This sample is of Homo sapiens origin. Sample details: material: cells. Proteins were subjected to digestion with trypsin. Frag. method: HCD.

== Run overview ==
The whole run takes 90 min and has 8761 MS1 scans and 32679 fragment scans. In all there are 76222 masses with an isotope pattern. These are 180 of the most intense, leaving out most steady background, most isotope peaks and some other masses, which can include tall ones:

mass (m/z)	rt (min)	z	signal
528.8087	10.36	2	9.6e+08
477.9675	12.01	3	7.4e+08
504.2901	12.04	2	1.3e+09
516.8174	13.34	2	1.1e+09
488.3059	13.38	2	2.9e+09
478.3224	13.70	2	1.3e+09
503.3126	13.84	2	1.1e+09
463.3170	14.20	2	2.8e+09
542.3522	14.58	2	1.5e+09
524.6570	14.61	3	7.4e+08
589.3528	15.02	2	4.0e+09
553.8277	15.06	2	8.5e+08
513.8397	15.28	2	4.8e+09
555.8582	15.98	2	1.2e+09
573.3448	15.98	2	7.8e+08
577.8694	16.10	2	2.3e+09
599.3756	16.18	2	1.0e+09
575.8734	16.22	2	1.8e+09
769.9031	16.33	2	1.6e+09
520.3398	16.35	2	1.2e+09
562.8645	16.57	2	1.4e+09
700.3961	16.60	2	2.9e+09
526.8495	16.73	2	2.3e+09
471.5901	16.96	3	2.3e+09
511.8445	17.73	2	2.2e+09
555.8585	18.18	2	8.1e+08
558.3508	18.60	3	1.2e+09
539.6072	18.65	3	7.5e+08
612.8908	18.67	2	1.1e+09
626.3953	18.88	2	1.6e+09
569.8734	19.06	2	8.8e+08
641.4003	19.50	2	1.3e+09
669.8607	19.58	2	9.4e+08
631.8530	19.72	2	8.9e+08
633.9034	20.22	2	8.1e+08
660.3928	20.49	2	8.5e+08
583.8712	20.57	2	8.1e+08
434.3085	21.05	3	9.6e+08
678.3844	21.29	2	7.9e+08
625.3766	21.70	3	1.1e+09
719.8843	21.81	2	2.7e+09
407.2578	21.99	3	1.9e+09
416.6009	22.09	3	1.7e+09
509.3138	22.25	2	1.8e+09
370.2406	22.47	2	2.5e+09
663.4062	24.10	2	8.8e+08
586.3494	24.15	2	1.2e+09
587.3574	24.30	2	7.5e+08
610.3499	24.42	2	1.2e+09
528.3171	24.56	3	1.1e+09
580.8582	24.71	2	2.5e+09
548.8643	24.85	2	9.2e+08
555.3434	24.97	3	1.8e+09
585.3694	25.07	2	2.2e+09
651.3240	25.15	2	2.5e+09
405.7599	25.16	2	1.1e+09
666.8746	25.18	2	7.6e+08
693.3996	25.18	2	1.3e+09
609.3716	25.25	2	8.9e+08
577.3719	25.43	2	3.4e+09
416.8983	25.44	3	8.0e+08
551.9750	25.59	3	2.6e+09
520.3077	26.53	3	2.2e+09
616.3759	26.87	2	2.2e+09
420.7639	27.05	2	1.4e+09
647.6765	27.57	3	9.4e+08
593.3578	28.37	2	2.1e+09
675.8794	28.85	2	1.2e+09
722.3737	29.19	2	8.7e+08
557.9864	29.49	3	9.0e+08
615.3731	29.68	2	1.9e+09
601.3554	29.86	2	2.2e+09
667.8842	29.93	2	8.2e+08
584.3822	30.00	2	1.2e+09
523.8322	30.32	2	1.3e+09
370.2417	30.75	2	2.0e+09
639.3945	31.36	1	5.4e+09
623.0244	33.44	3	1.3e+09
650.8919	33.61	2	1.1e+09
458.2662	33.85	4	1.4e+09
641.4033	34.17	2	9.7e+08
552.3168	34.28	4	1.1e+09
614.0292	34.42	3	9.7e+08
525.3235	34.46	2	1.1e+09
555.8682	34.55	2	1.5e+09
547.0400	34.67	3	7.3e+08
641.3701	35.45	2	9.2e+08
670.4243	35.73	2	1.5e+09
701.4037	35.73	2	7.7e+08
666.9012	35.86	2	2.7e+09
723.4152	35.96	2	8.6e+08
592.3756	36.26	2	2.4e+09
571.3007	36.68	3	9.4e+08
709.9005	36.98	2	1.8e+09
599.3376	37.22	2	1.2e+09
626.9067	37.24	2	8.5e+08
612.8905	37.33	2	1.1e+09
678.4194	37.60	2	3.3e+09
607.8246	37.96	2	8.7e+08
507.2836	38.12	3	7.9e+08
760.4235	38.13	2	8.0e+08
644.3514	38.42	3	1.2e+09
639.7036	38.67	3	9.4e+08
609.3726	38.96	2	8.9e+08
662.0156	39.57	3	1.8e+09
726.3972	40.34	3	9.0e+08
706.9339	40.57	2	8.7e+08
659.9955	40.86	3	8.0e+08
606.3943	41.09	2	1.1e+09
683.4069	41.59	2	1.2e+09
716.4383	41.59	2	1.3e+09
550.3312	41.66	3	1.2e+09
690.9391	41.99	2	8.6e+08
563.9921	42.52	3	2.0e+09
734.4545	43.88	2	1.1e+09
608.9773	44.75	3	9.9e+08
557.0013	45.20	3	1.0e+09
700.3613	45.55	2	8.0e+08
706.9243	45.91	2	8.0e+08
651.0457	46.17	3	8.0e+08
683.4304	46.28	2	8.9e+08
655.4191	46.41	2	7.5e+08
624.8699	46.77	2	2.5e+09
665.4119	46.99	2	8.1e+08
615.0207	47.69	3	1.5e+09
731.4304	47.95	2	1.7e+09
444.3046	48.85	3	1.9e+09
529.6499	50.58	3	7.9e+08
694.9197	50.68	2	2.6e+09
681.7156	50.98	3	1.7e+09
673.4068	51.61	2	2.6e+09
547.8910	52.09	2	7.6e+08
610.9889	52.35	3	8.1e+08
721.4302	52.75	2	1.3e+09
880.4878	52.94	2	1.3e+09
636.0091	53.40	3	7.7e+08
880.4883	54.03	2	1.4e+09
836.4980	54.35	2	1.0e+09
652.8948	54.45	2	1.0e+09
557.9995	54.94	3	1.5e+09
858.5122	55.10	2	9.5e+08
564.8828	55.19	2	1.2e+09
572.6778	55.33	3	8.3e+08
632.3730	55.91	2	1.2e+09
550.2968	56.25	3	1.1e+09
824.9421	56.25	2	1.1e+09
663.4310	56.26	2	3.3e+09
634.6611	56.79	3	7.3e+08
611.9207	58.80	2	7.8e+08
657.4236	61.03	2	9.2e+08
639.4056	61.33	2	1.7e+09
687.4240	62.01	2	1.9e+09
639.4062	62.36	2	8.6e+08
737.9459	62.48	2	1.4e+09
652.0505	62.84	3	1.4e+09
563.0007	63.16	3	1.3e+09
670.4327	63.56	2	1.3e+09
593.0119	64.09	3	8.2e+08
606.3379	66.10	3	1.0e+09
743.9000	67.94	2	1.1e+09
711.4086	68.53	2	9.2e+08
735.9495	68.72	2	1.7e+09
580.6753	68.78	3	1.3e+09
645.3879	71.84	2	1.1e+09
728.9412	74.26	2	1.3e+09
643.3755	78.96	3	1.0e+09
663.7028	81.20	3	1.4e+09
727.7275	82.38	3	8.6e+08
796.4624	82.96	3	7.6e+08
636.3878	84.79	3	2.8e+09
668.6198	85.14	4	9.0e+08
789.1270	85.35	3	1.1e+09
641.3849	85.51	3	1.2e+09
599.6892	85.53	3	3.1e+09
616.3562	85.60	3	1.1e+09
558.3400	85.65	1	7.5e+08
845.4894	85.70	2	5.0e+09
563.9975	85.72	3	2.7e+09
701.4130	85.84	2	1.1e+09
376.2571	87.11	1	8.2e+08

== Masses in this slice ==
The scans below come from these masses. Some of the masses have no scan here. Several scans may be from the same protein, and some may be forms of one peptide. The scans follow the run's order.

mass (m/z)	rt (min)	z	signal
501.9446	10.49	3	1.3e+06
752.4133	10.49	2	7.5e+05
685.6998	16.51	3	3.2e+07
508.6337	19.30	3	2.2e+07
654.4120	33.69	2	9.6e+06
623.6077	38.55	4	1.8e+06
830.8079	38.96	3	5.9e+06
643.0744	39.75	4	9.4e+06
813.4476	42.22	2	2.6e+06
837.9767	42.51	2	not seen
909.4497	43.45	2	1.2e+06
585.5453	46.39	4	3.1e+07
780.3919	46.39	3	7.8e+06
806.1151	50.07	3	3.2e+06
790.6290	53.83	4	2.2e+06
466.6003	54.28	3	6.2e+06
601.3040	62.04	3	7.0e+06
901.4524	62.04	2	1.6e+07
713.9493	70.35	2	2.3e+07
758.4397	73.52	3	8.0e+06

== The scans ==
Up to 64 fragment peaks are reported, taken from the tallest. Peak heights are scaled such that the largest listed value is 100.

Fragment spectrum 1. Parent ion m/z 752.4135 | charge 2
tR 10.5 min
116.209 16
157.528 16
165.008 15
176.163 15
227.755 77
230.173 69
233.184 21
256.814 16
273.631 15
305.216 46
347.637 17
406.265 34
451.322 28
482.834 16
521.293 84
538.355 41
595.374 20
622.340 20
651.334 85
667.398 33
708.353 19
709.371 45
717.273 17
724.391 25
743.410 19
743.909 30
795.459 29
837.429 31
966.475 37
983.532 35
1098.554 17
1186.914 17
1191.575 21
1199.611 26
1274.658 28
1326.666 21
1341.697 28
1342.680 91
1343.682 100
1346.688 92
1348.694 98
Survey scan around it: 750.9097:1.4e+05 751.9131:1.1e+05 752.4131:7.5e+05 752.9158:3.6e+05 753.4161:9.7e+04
Proposed sequence: (tmtpro)-TDTSQESK(tmtpro) (0.99)
Source protein: Exportin-5 (XPO5, Q9HAV4)
Fragment ions:
- tag ion, 305.216
- b1, 406.265
- y1, 451.322
- b2, 521.293
- y2, 538.355
- b3, 622.340
- y3, 667.398
- b4, 709.371
- prec-18^2, 743.410
- prec-17^2, 743.909
- y4, 795.459
- b5, 837.429
- b6, 966.475
- y6, 983.532
- y7, 1098.554

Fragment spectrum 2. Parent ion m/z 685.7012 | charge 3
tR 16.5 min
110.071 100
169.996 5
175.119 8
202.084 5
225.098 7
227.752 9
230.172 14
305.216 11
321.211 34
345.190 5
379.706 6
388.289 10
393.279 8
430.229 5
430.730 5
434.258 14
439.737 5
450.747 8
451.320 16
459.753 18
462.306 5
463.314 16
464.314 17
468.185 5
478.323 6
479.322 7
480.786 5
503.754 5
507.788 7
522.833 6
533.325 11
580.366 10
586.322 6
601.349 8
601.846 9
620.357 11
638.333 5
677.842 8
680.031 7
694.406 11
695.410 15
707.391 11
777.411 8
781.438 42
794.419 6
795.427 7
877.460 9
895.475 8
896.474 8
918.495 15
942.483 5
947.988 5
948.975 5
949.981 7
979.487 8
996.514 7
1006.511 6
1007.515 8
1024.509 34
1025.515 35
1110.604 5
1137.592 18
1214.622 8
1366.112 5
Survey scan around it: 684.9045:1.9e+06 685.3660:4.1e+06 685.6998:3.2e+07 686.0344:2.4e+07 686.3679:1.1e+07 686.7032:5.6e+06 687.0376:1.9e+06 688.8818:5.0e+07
Proposed sequence: (tmtpro)-EVSSSTELHSNEK(tmtpro) (0.99)
Source protein: 1-phosphatidylinositol 4,5-bisphosphate phosphodiesterase gamma-1 (PLCG1, P19174)
Fragment ions:
- imm H, 110.071
- int SN, 202.084
- int HS, 225.098
- tag ion, 305.216
- b1, 434.258
- y5-18^2, 450.747
- y1, 451.320
- y5^2, 459.753
- int HSNE, 468.185
- y6-17^2, 507.788
- b2, 533.325
- y2, 580.366
- b3, 620.357
- prec-17^3, 680.031
- y3, 694.406
- b4, 707.391
- y4, 781.438
- b5, 794.419
- b6-18, 877.460
- b6, 895.475
- b6+i, 896.474
- y5, 918.495
- a7, 996.514
- b7-18, 1006.511
- b7, 1024.509
- b7+i, 1025.515
- b8, 1137.592

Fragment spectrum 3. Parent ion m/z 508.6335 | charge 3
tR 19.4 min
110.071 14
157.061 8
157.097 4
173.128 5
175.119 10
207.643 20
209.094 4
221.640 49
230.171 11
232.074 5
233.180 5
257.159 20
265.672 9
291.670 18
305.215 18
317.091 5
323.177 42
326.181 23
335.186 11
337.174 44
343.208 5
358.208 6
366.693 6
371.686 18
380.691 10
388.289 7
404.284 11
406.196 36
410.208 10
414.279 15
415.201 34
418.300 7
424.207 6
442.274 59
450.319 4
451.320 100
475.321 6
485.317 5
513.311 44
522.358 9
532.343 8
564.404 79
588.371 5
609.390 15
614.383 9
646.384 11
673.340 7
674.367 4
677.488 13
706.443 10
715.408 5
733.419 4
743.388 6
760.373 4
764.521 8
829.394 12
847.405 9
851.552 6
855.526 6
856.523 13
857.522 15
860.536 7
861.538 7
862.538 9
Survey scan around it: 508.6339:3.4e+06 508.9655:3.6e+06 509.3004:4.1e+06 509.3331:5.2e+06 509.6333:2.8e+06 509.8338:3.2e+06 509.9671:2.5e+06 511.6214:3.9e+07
Proposed sequence: (tmtpro)-HAC(cam)SSIIK(tmtpro) (0.99)
Source protein: Exportin-5 (XPO5, Q9HAV4)
Fragment ions:
- imm H, 110.071
- b1^2, 221.640
- int AC(cam), 232.074
- b2^2, 257.159
- tag ion, 305.215
- b3^2, 337.174
- b4-18^2, 371.686
- b4^2, 380.691
- a1, 414.279
- b5-18^2, 415.201
- b5^2, 424.207
- b1, 442.274
- y1, 451.320
- a2, 485.317
- b2, 513.311
- y2, 564.404
- b3, 673.340
- y3, 677.488
- b4, 760.373
- y4, 764.521
- b5-18, 829.394
- b5, 847.405
- y5, 851.552

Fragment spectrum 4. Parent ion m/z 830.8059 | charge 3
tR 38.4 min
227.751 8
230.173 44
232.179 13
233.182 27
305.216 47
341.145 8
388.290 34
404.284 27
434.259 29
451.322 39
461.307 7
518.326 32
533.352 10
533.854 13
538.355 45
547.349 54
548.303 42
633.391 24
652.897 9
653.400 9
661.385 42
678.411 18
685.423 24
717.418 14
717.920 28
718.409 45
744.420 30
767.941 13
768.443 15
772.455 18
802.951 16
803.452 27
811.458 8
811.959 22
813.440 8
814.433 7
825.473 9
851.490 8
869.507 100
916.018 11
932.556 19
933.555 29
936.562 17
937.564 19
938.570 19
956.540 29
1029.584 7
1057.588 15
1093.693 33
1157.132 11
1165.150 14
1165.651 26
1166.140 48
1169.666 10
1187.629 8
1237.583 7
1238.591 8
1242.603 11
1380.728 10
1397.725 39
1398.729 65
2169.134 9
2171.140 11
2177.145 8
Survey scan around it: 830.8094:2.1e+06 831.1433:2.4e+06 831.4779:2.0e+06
Proposed sequence: (tmtpro)-ENIK(tmtpro)PNETSPSFSK(tmtpro) (0.99)
Source protein: Ataxin-2 (ATXN2, Q99700)
Fragment ions:
- tag ion, 305.216
- int PNE, 341.145
- b1, 434.259
- y1, 451.322
- y2, 538.355
- b4^2, 547.349
- b2, 548.303
- a3, 633.391
- b6^2, 652.897
- b6^2+i, 653.400
- b3, 661.385
- y3, 685.423
- b7^2, 717.418
- b8^2, 767.941
- b8^2+i, 768.443
- y4, 772.455
- b9-17^2, 802.951
- b9-17^2+i, 803.452
- b9^2, 811.458
- y5-18, 851.490
- y5, 869.507
- y6, 956.540
- y7, 1057.588
- b4, 1093.693
- y10, 1397.725
- y10+i, 1398.729

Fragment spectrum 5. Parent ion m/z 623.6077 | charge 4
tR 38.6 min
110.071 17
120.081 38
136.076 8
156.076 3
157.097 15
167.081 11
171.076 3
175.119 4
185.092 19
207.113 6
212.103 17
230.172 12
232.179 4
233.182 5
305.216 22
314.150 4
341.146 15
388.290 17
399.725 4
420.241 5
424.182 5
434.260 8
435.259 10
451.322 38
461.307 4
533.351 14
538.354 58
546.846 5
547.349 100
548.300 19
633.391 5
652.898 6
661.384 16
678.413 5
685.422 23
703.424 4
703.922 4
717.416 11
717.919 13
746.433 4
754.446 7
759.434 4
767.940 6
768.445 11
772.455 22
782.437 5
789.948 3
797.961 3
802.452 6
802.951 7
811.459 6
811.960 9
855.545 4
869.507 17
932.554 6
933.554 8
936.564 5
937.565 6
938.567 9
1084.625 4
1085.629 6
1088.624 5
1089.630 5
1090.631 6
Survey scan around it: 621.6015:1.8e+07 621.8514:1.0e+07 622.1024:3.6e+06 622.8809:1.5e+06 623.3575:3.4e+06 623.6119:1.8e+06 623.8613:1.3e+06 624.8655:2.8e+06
Proposed sequence: (tmtpro)-ENIK(tmtpro)PNETSPSFSK(tmtpro) picked at isotope +1 (0.99)
Source protein: Ataxin-2 (ATXN2, Q99700)
Fragment ions:
- imm F, 120.081
- int SP-28, 157.097
- int SP-18, 167.081
- int SP, 185.092
- int PN, 212.103
- tag ion, 305.216
- int PNE, 341.146
- b1, 434.260
- y5^2, 435.259
- y1, 451.322
- y2, 538.354
- b4^2, 547.349
- b2, 548.300
- a3, 633.391
- b6^2, 652.898
- b3, 661.384
- y3, 685.422
- b7^2, 717.416
- b7^2+i, 717.919
- y4-18, 754.446
- b8-17^2, 759.434
- b8^2, 767.940
- b8^2+i, 768.445
- y4, 772.455
- b9-18^2, 802.452
- b9-17^2, 802.951
- b9^2, 811.459
- b9^2+i, 811.960
- y5, 869.507

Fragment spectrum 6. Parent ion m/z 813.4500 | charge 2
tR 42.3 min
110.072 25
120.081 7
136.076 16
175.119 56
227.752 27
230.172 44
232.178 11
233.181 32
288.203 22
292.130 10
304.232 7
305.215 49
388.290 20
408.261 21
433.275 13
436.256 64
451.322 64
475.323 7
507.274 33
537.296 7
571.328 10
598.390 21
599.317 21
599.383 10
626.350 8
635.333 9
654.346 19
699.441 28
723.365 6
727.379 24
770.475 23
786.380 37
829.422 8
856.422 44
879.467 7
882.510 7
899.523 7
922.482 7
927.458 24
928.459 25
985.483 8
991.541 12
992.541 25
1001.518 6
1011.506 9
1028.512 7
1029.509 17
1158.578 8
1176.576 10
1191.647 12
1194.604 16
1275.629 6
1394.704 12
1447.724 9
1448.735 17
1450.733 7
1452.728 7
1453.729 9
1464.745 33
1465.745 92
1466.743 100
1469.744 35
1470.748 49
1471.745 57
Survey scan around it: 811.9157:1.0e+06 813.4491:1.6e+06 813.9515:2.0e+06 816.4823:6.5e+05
Proposed sequence: (tmtpro)-MYQEATFK(tmtpro) (0.99)
Source protein: Serpin B9 (SERPINB9, P50453)
Fragment ions:
- imm F, 120.081
- imm Y, 136.076
- tag ion, 305.215
- a1, 408.261
- b1, 436.256
- y1, 451.322
- a2, 571.328
- y2, 598.390
- b2, 599.317
- y3, 699.441
- b3, 727.379
- y4, 770.475
- b4, 856.422
- y5, 899.523
- b5, 927.458
- b5+i, 928.459
- b6, 1028.512

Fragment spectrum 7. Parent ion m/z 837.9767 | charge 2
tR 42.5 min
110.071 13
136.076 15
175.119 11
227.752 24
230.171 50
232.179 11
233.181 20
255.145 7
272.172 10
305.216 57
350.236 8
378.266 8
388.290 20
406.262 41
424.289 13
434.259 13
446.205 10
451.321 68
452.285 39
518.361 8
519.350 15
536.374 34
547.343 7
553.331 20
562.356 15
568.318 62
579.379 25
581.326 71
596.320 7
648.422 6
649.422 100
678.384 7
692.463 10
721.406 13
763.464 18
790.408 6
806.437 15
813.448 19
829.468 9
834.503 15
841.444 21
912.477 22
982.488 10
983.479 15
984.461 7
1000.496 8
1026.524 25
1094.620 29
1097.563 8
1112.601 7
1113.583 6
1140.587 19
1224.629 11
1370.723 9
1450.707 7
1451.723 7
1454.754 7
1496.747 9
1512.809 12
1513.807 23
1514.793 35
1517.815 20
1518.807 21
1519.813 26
Proposed sequence: (tmtpro)-FEPYANPTK(tmtpro) (0.90)
Source protein: Heterogeneous nuclear ribonucleoprotein M (HNRNPM, P52272)
Fragment ions:
- imm Y, 136.076
- tag ion, 305.216
- a1, 424.289
- int PYAN, 446.205
- y1, 451.321
- b1, 452.285
- a2, 553.331
- b2, 581.326
- y3, 649.422
- b3, 678.384
- y4, 763.464
- a4, 813.448
- y5, 834.503
- b4, 841.444
- b5, 912.477
- b6, 1026.524
- y7, 1094.620
- b8, 1224.629

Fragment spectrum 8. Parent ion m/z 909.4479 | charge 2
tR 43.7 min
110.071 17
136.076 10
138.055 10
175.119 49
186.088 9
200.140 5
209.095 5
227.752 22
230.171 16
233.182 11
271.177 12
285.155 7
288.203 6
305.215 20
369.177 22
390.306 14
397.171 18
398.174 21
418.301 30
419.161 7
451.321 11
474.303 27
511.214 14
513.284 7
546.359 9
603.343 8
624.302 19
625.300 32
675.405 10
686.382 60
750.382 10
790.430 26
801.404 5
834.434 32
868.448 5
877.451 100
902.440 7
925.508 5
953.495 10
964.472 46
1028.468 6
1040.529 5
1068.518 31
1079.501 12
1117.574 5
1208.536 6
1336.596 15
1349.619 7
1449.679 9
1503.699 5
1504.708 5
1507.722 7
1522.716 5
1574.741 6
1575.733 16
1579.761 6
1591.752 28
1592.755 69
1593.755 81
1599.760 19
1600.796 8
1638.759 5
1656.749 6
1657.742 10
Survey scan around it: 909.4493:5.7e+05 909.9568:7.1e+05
Proposed sequence: (tmtpro)-LQEDYDM(ox)ESVLR (0.99)
Source protein: Serpin B9 (SERPINB9, P50453)
Fragment ions:
- imm Y, 136.076
- y1, 175.119
- y2-17, 271.177
- y2, 288.203
- tag ion, 305.215
- a1, 390.306
- b1, 418.301
- y4, 474.303
- b2, 546.359
- y5, 603.343
- b3, 675.405
- y6-64, 686.382
- y6, 750.382
- b4, 790.430
- prec-64^2, 877.451
- b5, 953.495
- y8-64, 964.472
- y8, 1028.468
- a6, 1040.529
- b6, 1068.518
- y9-64, 1079.501
- y10-64, 1208.536
- y11-64, 1336.596

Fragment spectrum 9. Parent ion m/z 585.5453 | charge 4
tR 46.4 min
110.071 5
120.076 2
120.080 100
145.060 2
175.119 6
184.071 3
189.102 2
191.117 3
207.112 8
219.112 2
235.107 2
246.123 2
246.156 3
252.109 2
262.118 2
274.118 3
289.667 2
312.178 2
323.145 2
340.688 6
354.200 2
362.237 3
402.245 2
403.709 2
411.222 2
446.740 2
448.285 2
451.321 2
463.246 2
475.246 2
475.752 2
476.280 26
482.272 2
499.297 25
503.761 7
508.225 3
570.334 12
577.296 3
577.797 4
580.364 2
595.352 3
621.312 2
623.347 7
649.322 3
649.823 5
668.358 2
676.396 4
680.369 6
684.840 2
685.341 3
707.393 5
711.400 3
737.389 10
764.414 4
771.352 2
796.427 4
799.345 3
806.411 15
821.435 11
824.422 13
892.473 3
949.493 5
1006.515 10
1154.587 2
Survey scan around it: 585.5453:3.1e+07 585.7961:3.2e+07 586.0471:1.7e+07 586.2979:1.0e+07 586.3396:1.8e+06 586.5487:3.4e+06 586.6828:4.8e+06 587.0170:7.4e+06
Proposed sequence: (tmtpro)-GNFGGSFAGSFGGAGGHAPGVAR (0.99)
Source protein: Heterogeneous nuclear ribonucleoprotein M (HNRNPM, P52272)
Fragment ions:
- imm H, 110.071
- imm F, 120.080
- int GS, 145.060
- y1, 175.119
- int FA-28, 191.117
- int SF-28, 207.112
- int FA, 219.112
- int SF, 235.107
- y2, 246.156
- int GGH, 252.109
- int NF, 262.118
- int AGGH, 323.145
- y7^2, 354.200
- b1, 362.237
- y4, 402.245
- y9^2, 411.222
- y10^2, 446.740
- a2, 448.285
- y11^2, 475.246
- b2, 476.280
- y5-17, 482.272
- y5, 499.297
- y12^2, 503.761
- y6, 570.334
- y13^2, 577.296
- y13^2+i, 577.797
- a3, 595.352
- b3, 623.347
- y15^2, 649.322
- y15^2+i, 649.823
- b4, 680.369
- y16^2, 684.840
- y7, 707.393
- b5, 737.389
- y8, 764.414
- a6, 796.427
- b6-18, 806.411
- y9, 821.435
- b6, 824.422
- y10, 892.473
- y11, 949.493
- y12, 1006.515

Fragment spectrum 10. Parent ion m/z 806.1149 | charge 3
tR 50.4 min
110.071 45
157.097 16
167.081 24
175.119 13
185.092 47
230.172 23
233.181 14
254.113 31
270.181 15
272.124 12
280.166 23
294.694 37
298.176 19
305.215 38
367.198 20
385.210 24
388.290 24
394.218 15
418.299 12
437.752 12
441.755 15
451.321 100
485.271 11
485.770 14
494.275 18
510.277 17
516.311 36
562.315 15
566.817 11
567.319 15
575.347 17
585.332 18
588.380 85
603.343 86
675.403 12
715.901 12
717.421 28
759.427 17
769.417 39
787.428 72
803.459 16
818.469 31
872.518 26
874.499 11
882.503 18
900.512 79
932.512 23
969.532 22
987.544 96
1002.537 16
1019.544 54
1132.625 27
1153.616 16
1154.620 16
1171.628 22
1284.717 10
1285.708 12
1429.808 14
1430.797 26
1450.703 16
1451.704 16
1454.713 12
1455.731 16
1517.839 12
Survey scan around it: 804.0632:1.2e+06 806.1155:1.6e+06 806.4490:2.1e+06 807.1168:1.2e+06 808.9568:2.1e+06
Proposed sequence: (tmtpro)-PNSPSISPSILSNTEHK(tmtpro) (0.99)
Source protein: Ataxin-2 (ATXN2, Q99700)
Fragment ions:
- imm H, 110.071
- int SP-28, 157.097
- int SP-18, 167.081
- int SP, 185.092
- int SPS-18, 254.113
- int SPS, 272.124
- int PSI-18, 280.166
- y2^2, 294.694
- int PSI, 298.176
- tag ion, 305.215
- int SPSI, 385.210
- y1, 451.321
- y6^2, 510.277
- b2, 516.311
- y7^2, 566.817
- a3, 575.347
- b3-18, 585.332
- y2, 588.380
- b3, 603.343
- y3, 717.421
- b5-18, 769.417
- b5, 787.428
- y4, 818.469
- a6, 872.518
- b6-18, 882.503
- b6, 900.512
- y5, 932.512
- b7-18, 969.532
- b7, 987.544
- y6, 1019.544
- y7, 1132.625
- b9-18, 1153.616
- b9-18+i, 1154.620
- b9, 1171.628
- b10, 1284.717
- y10, 1429.808

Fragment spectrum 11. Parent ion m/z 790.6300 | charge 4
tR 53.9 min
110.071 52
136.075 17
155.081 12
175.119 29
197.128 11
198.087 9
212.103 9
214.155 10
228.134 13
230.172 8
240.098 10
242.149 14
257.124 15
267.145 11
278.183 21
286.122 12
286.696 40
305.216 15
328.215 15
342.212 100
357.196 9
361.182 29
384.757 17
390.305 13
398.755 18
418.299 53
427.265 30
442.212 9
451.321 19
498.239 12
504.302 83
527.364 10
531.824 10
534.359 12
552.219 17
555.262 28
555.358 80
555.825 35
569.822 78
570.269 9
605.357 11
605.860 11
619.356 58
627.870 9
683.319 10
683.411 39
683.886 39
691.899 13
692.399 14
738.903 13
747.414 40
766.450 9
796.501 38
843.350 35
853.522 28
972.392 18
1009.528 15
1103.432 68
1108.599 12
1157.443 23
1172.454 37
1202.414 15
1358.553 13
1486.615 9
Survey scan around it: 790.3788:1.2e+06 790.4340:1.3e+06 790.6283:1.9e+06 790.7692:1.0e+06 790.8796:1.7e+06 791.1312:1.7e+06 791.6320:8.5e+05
Proposed sequence: unassigned

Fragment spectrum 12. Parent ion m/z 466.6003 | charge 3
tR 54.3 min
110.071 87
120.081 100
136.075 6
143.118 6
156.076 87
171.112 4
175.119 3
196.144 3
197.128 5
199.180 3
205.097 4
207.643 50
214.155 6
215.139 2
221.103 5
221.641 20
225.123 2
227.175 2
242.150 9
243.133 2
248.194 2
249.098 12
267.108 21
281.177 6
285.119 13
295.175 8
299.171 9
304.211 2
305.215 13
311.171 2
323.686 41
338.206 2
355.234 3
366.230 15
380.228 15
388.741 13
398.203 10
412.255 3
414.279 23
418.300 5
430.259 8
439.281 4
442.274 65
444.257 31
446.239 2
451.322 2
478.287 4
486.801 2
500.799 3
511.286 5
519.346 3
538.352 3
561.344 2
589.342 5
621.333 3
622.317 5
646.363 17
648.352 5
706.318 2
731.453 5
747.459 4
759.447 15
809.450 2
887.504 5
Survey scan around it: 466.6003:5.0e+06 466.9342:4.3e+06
Proposed sequence: (tmtpro)-HFGLQILEH (0.99)
Source protein: Exportin-5 (XPO5, Q9HAV4)
Fragment ions:
- imm H, 110.071
- imm F, 120.081
- int GL-28, 143.118
- y1, 156.076
- int GL, 171.112
- int IL-28, 199.180
- int FG, 205.097
- int LQ-28, 214.155
- int LE-28, 215.139
- b1^2, 221.641
- int LE-18, 225.123
- int IL, 227.175
- int LQ, 242.150
- int LE, 243.133
- y2-18, 267.108
- y2, 285.119
- b2^2, 295.175
- int GLQ, 299.171
- tag ion, 305.215
- y5-18^2, 311.171
- b3^2, 323.686
- int LQI, 355.234
- b4^2, 380.228
- y3, 398.203
- int GLQI, 412.255
- a1, 414.279
- b1, 442.274
- b5^2, 444.257
- int FGLQ, 446.239
- b6^2, 500.799
- y4, 511.286
- a2, 561.344
- b2, 589.342
- y5-18, 621.333
- y5-17, 622.317
- b3, 646.363
- a4, 731.453
- b4, 759.447
- y7, 809.450
- b5, 887.504

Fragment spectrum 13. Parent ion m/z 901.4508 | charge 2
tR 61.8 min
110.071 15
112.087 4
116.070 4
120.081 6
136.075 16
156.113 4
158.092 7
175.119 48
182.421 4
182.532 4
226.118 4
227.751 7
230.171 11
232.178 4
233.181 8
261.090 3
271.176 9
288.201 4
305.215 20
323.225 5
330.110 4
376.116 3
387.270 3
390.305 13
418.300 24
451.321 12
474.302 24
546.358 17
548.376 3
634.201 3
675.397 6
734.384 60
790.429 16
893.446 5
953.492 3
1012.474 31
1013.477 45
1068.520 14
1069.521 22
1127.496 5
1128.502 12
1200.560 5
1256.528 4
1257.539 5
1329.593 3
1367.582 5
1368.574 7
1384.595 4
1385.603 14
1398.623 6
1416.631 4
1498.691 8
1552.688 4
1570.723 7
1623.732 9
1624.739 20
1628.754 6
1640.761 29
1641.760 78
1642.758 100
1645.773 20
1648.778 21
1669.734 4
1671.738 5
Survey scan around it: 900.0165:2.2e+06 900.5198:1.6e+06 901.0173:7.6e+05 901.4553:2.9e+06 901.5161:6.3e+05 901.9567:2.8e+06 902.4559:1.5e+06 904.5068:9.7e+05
Compared with scan 8, this peptide measures about 15.99 Da lighter. Recurring here: that scan's b2, b3, b4, b5, b6, y1, y2 and y4. Shifted by that mass: scan 8's y6 to 734.384, y8 to 1012.474.
Proposed sequence: (tmtpro)-LQEDYDMESVLR (0.99)
Source protein: Serpin B9 (SERPINB9, P50453)
Fragment ions:
- imm R-17, 112.087
- imm Y, 136.075
- y1-17, 158.092
- y1, 175.119
- y2-17, 271.176
- y2, 288.201
- tag ion, 305.215
- int DME, 376.116
- y3, 387.270
- a1, 390.305
- b1, 418.300
- y4, 474.302
- b2, 546.358
- b3, 675.397
- y6, 734.384
- b4, 790.429
- b5, 953.492
- y8, 1012.474
- b6, 1068.520
- y9, 1127.496
- y10, 1256.528
- y10+i, 1257.539
- y11-17, 1367.582
- y11-17+i, 1368.574
- y11, 1384.595
- b9-17, 1398.623

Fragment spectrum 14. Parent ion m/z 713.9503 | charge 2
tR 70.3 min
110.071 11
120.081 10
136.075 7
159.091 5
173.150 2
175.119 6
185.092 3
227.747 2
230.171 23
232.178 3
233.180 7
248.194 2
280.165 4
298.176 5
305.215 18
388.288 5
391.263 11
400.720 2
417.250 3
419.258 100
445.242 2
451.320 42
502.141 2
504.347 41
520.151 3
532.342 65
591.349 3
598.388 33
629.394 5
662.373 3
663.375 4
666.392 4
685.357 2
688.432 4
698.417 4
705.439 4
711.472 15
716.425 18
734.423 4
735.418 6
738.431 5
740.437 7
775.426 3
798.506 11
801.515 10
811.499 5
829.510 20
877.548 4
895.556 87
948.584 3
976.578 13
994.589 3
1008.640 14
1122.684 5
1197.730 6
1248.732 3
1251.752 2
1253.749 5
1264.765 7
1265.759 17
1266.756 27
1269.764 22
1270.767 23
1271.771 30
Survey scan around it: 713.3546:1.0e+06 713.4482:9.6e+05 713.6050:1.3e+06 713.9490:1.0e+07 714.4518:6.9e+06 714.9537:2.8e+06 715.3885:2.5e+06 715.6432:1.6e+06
Proposed sequence: (tmtpro)-NLPSLFK(tmtpro) (0.99)
Source protein: Exportin-5 (XPO5, Q9HAV4)
Fragment ions:
- imm F, 120.081
- int PS, 185.092
- int LPS-18, 280.165
- int LPS, 298.176
- tag ion, 305.215
- a1, 391.263
- b1, 419.258
- int PSLF, 445.242
- y1, 451.320
- a2, 504.347
- b2, 532.342
- y2, 598.388
- b3, 629.394
- a4, 688.432
- b4-18, 698.417
- prec-17^2, 705.439
- y3, 711.472
- b4, 716.425
- y4, 798.506
- a5, 801.515
- b5-18, 811.499
- b5, 829.510
- y5-18, 877.548
- y5, 895.556
- a6, 948.584
- b6, 976.578
- y6, 1008.640

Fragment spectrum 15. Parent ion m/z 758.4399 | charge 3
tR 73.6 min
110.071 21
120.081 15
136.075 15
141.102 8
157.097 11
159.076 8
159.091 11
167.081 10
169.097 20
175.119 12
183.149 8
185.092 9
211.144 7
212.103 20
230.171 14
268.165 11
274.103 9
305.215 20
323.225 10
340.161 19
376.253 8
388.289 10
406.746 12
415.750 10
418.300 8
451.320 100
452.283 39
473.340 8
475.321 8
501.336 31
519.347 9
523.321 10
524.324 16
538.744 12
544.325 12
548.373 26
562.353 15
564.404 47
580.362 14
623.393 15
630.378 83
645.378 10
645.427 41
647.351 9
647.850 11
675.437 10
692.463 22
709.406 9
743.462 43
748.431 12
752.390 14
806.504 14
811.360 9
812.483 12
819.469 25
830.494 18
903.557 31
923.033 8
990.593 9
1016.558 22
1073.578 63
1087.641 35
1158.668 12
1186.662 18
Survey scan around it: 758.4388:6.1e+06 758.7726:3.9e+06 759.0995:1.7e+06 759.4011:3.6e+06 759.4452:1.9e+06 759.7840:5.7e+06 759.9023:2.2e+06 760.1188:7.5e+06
Proposed sequence: (tmtpro)-PVEISADGLPSPNQLK(tmtpro) (0.99)
Source protein: 1-phosphatidylinositol 4,5-bisphosphate phosphodiesterase gamma-1 (PLCG1, P19174)
Fragment ions:
- int PS-28, 157.097
- int SA, 159.076
- int PS-18, 167.081
- int LP-28, 183.149
- int PS, 185.092
- int LP, 211.144
- int PN, 212.103
- int GLP, 268.165
- int SAD, 274.103
- tag ion, 305.215
- int PNQ, 340.161
- y1, 451.320
- y5^2, 452.283
- a2, 473.340
- b2, 501.336
- y7^2, 544.325
- y2, 564.404
- b3, 630.378
- y3-17, 675.437
- y3, 692.463
- b4, 743.462
- y4, 806.504
- b5-18, 812.483
- b5, 830.494
- y5, 903.557
- y6, 990.593
- b7, 1016.558
- b8, 1073.578
- y7, 1087.641
- a9, 1158.668
- b9, 1186.662

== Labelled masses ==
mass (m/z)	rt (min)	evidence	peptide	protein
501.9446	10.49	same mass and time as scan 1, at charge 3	(tmtpro)-TDTSQESK(tmtpro)	XPO5
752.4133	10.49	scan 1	(tmtpro)-TDTSQESK(tmtpro)	XPO5
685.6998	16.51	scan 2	(tmtpro)-EVSSSTELHSNEK(tmtpro)	PLCG1
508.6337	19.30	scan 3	(tmtpro)-HAC(cam)SSIIK(tmtpro)	XPO5
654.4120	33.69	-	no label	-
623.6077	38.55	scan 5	(tmtpro)-ENIK(tmtpro)PNETSPSFSK(tmtpro) picked at isotope +1	ATXN2
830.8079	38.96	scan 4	(tmtpro)-ENIK(tmtpro)PNETSPSFSK(tmtpro)	ATXN2
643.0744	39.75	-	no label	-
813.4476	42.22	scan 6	(tmtpro)-MYQEATFK(tmtpro)	SERPINB9
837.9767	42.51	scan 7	(tmtpro)-FEPYANPTK(tmtpro)	HNRNPM
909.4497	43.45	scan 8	(tmtpro)-LQEDYDM(ox)ESVLR	SERPINB9
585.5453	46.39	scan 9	(tmtpro)-GNFGGSFAGSFGGAGGHAPGVAR	HNRNPM
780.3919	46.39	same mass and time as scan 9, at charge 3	(tmtpro)-GNFGGSFAGSFGGAGGHAPGVAR	HNRNPM
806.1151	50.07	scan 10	(tmtpro)-PNSPSISPSILSNTEHK(tmtpro)	ATXN2
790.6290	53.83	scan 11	no label	-
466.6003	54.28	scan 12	(tmtpro)-HFGLQILEH	XPO5
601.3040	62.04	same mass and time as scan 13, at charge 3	(tmtpro)-LQEDYDMESVLR	SERPINB9
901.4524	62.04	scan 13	(tmtpro)-LQEDYDMESVLR	SERPINB9
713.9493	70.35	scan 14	(tmtpro)-NLPSLFK(tmtpro)	XPO5
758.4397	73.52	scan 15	(tmtpro)-PVEISADGLPSPNQLK(tmtpro)	PLCG1

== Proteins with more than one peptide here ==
- Scans 1, 3, 12 and 14: 4 peptides of Exportin-5 (XPO5, Q9HAV4). These scans cover residues 65-73, 209-216, 603-610 and 1174-1180 of its 1204 residues.
- Scans 2 and 15: 2 peptides of 1-phosphatidylinositol 4,5-bisphosphate phosphodiesterase gamma-1 (PLCG1, P19174). These scans cover residues 441-456 and 537-549 of its 1290 residues.
- Scans 4, 5 and 10: 2 peptides of Ataxin-2 (ATXN2, Q99700). These scans cover residues 764-777 and 859-875 of its 1313 residues.
- Scans 6, 8 and 13: 2 peptides of Serpin B9 (SERPINB9, P50453). These scans cover residues 198-205 and 274-285 of its 376 residues.
- Scans 7 and 9: 2 peptides of Heterogeneous nuclear ribonucleoprotein M (HNRNPM, P52272). These scans cover residues 61-69 and 628-650 of its 730 residues.